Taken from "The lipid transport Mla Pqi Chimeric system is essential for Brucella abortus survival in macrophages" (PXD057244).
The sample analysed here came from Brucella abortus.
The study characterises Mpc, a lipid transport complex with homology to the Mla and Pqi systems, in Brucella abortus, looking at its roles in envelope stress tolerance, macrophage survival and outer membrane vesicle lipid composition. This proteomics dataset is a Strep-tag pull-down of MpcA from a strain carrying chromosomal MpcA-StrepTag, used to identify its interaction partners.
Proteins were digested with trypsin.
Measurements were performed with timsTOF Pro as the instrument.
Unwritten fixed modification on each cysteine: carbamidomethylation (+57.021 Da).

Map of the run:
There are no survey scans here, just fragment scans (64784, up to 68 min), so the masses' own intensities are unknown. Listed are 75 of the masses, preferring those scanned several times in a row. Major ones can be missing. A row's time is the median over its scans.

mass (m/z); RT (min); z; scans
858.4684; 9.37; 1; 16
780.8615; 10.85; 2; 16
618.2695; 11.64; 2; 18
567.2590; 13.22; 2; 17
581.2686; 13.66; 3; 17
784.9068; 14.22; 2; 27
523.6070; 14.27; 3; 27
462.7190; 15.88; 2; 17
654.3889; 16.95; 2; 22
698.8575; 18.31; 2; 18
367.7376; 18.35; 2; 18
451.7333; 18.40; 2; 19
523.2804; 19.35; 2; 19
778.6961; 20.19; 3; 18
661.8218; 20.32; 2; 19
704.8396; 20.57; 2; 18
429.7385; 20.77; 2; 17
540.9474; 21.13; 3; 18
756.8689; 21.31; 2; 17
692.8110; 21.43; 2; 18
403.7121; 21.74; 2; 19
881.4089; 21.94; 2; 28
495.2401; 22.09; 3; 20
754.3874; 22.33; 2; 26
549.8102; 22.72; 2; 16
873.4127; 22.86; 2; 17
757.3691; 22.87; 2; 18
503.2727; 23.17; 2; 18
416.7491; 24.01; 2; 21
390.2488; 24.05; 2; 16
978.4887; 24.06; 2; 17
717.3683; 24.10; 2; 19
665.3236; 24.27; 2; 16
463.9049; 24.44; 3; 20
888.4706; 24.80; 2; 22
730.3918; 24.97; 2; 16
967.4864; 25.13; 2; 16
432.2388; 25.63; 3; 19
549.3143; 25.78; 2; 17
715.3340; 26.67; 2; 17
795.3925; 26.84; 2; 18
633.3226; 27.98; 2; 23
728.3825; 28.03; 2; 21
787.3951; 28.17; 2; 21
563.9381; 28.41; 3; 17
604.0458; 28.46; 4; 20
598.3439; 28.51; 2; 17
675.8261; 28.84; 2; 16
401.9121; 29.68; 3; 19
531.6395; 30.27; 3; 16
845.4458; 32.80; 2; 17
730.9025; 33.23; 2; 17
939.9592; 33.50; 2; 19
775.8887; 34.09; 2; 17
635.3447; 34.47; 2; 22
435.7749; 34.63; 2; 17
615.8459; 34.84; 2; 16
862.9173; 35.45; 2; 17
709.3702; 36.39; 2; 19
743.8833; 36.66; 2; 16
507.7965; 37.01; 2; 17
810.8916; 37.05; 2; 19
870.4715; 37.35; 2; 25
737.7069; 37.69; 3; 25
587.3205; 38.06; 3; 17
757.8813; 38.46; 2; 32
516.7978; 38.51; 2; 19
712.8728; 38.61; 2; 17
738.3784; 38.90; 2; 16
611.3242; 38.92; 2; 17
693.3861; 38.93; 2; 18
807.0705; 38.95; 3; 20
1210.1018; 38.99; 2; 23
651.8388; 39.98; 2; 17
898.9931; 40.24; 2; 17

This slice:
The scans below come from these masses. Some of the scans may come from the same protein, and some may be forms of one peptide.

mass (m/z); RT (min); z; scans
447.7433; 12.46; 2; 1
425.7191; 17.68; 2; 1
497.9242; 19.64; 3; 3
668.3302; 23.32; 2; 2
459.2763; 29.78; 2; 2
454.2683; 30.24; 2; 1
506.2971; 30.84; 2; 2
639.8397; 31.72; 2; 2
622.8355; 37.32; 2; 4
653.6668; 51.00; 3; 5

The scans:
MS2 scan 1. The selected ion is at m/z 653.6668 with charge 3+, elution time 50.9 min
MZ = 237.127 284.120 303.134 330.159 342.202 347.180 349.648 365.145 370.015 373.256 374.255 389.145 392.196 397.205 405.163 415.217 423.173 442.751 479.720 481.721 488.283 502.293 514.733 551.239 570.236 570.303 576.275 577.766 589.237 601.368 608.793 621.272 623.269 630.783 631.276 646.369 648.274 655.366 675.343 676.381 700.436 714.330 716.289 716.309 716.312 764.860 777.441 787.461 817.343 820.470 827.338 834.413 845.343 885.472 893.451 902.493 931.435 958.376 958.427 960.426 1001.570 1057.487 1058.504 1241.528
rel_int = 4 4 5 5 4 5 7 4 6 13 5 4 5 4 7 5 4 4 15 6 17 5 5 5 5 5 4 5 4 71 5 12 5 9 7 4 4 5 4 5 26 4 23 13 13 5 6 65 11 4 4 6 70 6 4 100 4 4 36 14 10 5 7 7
Marked peaks: none
Potential peptides: none found

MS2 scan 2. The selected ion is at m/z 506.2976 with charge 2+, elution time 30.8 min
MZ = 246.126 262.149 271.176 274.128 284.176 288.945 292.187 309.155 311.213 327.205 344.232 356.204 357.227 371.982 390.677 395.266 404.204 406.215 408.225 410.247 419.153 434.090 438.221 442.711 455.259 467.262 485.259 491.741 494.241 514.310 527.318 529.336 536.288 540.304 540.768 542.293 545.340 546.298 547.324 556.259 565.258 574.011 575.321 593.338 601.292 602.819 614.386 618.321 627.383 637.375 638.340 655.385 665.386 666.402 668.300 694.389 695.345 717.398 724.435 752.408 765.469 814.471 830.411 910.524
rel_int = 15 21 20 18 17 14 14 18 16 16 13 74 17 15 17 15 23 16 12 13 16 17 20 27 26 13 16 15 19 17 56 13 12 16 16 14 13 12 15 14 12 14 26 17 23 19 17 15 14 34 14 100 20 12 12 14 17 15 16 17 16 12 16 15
Marked peaks: b6 655.385, b5 527.318, b6-H2O 637.375, b4-H2O 395.266, y8 910.524, a6 627.383, b6-NH3 638.340, y4-H2O 467.262
Potential peptides:
1. TVVLNQPIQ 90%
Source protein: Uncharacterized protein (BruAb2_0157, Q579T3)

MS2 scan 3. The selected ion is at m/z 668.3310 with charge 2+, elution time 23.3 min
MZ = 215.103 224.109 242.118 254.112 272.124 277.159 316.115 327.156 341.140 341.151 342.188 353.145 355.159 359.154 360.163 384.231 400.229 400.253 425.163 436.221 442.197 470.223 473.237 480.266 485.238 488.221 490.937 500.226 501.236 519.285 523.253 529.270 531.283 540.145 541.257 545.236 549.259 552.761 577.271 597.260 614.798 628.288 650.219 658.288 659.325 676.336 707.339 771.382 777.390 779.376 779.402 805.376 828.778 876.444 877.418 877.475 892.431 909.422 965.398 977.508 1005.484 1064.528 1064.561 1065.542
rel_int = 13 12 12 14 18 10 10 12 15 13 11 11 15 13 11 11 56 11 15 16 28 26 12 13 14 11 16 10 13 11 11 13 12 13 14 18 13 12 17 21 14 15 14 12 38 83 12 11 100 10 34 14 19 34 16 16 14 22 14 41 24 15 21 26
Marked peaks: y7 777.390, y6 676.336, y4 400.229, y9 977.508, prec-H2O++ 659.325, y8 876.444, b5-H2O 442.197, b3 272.124, EPGA internal 355.159, y10 1064.528, b3-H2O 254.112, b6-H2O 541.257, b4-H2O 341.151, y5 529.270, b4 359.154
Potential peptides:
1. AEASTVTFEPGAR 99%
Source protein: Cupin type-2 domain-containing protein (BruAb2_0756, Q577M6)

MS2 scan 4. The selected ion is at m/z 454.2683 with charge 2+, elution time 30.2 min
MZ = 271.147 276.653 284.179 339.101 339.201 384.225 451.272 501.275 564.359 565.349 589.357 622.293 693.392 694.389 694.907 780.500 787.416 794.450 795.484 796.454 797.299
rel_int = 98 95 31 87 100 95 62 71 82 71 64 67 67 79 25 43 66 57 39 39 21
Marked peaks: y4 564.359, y5 693.392, y3 451.272, y6 794.450
Potential peptides:
1. LTELYLR 99%
Source protein: Amino acid ABC transporter, periplasmic amino acid-binding protein (BruAb1_0321, Q57F63)

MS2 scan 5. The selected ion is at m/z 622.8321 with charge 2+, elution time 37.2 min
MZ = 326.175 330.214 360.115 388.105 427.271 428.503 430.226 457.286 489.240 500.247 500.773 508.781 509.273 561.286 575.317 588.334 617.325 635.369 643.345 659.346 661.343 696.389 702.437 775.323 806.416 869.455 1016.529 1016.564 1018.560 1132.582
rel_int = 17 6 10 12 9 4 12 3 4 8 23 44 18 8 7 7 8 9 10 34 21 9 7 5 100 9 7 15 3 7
Marked peaks: y7 806.416, y9++ 508.781, y6 659.346, b3 326.175, y9 1016.564, y4 489.240
Potential peptides:
1. IDPLFVANEAR 90%
Source protein: Cupin type-2 domain-containing protein (BruAb2_0756, Q577M6)

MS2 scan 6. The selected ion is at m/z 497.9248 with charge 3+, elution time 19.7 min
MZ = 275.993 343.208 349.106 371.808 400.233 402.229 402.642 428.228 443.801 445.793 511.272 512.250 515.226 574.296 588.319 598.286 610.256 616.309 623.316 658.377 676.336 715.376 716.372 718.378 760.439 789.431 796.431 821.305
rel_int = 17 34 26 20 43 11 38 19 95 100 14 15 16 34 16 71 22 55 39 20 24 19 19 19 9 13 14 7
Marked peaks: b6 616.309, y4 400.233, b4 428.228, b7 715.376, y5-NH3 512.250
Potential peptides:
1. RAEASTVTFEPGAR 90%
Source protein: Cupin type-2 domain-containing protein (BruAb2_0756, Q577M6)

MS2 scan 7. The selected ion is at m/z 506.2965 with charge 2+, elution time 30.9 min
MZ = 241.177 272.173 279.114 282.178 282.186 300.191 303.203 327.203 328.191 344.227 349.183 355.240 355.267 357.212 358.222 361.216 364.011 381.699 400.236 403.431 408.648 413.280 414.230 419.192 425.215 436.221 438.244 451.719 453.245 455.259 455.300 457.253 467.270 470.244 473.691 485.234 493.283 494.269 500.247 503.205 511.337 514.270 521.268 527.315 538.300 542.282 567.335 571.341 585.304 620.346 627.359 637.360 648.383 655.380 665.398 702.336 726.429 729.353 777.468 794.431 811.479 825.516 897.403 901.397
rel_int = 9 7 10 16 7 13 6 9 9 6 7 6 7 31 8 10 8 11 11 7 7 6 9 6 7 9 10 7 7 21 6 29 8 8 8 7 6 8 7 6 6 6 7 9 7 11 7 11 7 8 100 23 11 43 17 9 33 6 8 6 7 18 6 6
Marked peaks: b6 655.380, y3 357.212, b6-H2O 637.360, VLNQ internal 455.259, b3-H2O 282.178, b3 300.191, VLN internal 327.203, b5 527.315, y7 811.479, LNQP internal 453.245, y7-NH3 794.431, b4 413.280
Potential peptides:
1. TVVLNQPIQ 99%
Source protein: Uncharacterized protein (BruAb2_0157, Q579T3)

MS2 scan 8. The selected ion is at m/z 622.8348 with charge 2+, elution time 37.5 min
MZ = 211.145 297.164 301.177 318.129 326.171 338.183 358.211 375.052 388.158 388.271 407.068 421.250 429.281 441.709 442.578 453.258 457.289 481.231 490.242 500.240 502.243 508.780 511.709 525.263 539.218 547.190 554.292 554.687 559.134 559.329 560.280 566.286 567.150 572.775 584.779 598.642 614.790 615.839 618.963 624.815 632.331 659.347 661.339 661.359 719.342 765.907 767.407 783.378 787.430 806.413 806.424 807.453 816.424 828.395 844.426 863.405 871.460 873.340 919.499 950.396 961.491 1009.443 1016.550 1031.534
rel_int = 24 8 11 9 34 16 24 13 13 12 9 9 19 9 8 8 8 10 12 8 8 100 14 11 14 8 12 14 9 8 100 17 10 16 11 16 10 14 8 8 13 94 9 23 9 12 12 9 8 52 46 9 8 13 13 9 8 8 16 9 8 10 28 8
The same precursor as scan 5 and at about the same time. Shared peaks include that scan's b3, y6, y7, y9 and y9++.
Marked peaks: y9++ 508.780, y5 560.280, y6 659.347, y7 806.413, b3 326.171, y9 1016.550, PLF internal 358.211, PL internal 211.145, y10++ 566.286, y8 919.499
Potential peptides:
1. IDPLFVANEAR 99%
Source protein: Cupin type-2 domain-containing protein (BruAb2_0756, Q577M6)

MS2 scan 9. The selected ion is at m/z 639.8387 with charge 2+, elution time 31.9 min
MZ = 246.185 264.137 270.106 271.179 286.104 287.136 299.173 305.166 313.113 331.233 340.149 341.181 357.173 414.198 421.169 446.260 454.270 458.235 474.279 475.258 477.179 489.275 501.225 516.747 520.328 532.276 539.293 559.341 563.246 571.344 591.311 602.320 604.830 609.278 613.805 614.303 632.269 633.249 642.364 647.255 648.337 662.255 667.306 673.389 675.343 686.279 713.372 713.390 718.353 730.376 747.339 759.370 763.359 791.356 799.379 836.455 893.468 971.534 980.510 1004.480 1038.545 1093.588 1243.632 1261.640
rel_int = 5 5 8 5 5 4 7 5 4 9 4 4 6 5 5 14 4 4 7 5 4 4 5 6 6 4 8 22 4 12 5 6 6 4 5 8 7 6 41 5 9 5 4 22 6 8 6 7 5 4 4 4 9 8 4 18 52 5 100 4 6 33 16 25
Marked peaks: y9 980.510, y8 893.468, y10 1093.588, y6 673.389, y5 559.341, y7 836.455, y4 446.260, y3 331.233, b3 299.173, y11-H2O++ 602.320, a3 271.179
Potential peptides:
1. GQLSGYNIDLAK 99%
Source protein: Amino acid ABC transporter, periplasmic amino acid-binding protein (BruAb1_0321, Q57F63)

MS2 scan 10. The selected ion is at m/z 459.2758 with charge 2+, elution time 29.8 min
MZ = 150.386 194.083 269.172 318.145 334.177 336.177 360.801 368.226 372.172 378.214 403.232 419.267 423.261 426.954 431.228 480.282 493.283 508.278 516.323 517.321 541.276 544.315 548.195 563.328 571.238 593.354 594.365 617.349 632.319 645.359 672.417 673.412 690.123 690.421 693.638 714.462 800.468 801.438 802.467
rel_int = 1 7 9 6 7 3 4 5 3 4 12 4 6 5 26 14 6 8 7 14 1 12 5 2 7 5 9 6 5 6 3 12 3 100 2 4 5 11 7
Marked peaks: y6 690.421, PLGY internal 431.228, y4 480.282, PLGYL internal 544.315, y7-NH3 801.438, LGY internal 334.177, y3 423.261
Potential peptides:
1. VQPLGYLK 90%
Source protein: Protocatechuate 3,4-dioxygenase, alpha subunit (pcaG, Q578D8)

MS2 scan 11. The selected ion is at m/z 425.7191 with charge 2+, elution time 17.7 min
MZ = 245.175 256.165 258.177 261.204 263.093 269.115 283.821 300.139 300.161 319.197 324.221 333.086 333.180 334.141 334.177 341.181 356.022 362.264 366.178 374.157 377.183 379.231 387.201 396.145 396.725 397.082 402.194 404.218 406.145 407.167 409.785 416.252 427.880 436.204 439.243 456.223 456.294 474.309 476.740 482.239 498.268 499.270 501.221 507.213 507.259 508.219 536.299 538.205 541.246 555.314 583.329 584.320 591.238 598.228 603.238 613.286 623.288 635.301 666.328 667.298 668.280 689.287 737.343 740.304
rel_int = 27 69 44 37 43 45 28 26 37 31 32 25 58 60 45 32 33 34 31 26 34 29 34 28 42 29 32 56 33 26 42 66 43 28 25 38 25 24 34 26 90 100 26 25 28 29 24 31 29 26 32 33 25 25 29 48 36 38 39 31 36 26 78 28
Marked peaks: y7 737.343, y3 333.180, y4 404.218, b3 300.161
Potential peptides:
1. IADFAEGK 90%
Source protein: Uncharacterized protein (BruAb2_0157, Q579T3)

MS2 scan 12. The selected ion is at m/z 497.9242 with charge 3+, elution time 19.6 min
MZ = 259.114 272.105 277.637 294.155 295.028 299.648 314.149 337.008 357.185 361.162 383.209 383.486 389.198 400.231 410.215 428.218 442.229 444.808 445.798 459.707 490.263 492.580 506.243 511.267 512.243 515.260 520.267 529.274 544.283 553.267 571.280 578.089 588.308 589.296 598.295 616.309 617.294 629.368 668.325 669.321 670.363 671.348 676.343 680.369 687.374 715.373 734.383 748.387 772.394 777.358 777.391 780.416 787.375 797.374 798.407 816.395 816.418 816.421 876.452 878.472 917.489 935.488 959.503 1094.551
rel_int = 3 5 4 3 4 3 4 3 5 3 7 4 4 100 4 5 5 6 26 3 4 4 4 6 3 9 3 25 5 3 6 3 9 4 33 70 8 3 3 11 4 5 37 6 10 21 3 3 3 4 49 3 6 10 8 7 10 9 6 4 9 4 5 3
Same precursor as scan 6 and at about the same time. Recurring here: scan 6's b6, b7 and y4.
Marked peaks: y4 400.231, b6 616.309, y7 777.391, y6 676.343, b6-H2O 598.295, y5 529.274, b7 715.373, a7 687.374, b5 515.260, a6 588.308, b8 816.421, b8-H2O 798.407, y4-NH3 383.209, y8 876.452, y5-H2O 511.267, b3 357.185, y9-H2O 959.503, b4-H2O 410.215, y7++ 389.198, b6-H2O++ 299.648, y5-NH3 512.243, y13++ 668.325
Potential peptides:
1. RAEASTVTFEPGAR 99%
Source protein: Cupin type-2 domain-containing protein (BruAb2_0756, Q577M6)

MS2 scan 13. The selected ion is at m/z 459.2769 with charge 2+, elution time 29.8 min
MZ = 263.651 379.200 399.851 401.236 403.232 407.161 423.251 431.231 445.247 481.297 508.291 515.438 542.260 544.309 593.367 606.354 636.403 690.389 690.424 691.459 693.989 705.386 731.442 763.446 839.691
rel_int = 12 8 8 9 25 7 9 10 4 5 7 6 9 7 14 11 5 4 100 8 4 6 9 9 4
Marked peaks: y6 690.424, y5 593.367, PLGY internal 431.231, y7-NH3++ 401.236
Potential peptides:
1. VQPLGYLK 90%
Source protein: Protocatechuate 3,4-dioxygenase, alpha subunit (pcaG, Q578D8)

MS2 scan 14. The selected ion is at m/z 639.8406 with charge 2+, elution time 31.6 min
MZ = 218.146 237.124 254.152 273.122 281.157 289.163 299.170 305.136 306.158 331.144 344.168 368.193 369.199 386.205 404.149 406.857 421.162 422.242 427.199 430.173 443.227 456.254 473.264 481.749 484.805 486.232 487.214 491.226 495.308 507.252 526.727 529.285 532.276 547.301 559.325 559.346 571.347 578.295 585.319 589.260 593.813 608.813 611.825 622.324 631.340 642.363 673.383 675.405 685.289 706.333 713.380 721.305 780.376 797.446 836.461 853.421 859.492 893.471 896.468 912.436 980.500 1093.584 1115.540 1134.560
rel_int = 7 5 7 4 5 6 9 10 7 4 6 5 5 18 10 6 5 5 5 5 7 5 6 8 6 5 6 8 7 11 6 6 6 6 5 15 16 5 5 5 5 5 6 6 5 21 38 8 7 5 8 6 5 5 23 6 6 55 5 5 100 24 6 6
Same precursor as scan 9 and at about the same time. Recurring here: scan 9's b3, y5, y6, y7, y8, y9 and y10.
Marked peaks: y9 980.500, y8 893.471, y6 673.383, y10 1093.584, y7 836.461, b4 386.205, y5 559.346, b3 299.170, y9-H2O++ 481.749, b5 443.227, y2 218.146, y10++ 547.301, b11-NH3 1115.540, b4-H2O 368.193, b6-NH3 589.260, b3-H2O 281.157
Potential peptides:
1. GQLSGYNIDLAK 99%
Source protein: Amino acid ABC transporter, periplasmic amino acid-binding protein (BruAb1_0321, Q57F63)

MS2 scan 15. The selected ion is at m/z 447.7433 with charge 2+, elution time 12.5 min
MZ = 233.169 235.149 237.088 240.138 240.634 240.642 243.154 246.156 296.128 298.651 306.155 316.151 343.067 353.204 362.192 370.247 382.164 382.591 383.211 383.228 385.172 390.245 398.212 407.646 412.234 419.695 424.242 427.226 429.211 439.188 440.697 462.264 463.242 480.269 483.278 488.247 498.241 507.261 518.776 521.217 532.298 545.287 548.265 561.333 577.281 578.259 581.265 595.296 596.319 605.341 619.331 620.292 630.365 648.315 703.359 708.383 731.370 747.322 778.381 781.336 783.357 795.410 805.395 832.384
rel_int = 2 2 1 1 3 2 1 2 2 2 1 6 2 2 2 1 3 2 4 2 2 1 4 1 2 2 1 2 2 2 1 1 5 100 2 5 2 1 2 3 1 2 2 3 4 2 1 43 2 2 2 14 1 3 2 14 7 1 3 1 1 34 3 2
Marked peaks: y4 480.269, y5 595.296, y7 795.410, y6 708.383, SID internal 316.151, y4-NH3 463.242, y7++ 398.212, y3 383.211, y5-H2O 577.281, y7-NH3 778.381, y4++ 240.634, y5-NH3 578.259, y2 246.156, PHA internal 306.155
Potential peptides:
1. VSIDPHAR 99%
Source protein: Uncharacterized protein (BruAb2_0157, Q579T3)

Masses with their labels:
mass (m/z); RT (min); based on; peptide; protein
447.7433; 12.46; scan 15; VSIDPHAR; Uncharacterized protein (Q579T3)
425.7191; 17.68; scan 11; IADFAEGK; Uncharacterized protein (Q579T3)
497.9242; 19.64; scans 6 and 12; RAEASTVTFEPGAR; Cupin type-2 domain-containing protein (Q577M6)
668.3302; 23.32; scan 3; AEASTVTFEPGAR; Cupin type-2 domain-containing protein (Q577M6)
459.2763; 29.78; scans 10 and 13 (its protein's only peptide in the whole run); VQPLGYLK; pcaG (rests on one peptide)
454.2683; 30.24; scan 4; LTELYLR; Amino acid ABC transporter, periplasmic amino acid-binding protein (Q57F63)
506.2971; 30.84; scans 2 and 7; TVVLNQPIQ; Uncharacterized protein (Q579T3)
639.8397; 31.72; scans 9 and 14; GQLSGYNIDLAK; Amino acid ABC transporter, periplasmic amino acid-binding protein (Q57F63)
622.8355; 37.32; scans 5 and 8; IDPLFVANEAR; Cupin type-2 domain-containing protein (Q577M6)
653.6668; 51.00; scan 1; no label; -

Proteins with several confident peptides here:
- Scans 2, 7, 11 and 15: 3 peptides of Uncharacterized protein (BruAb2_0157, Q579T3). These scans cover residues 137-144 and 148-164 of its 164 residues.
- Scans 3, 5, 6, 8 and 12: 3 peptides of Cupin type-2 domain-containing protein (BruAb2_0756, Q577M6). These scans cover residues 26-50 of its 132 residues.
- Scans 4, 9 and 14: 2 peptides of Amino acid ABC transporter, periplasmic amino acid-binding protein (BruAb1_0321, Q57F63). These scans cover residues 67-78 and 267-273 of its 280 residues.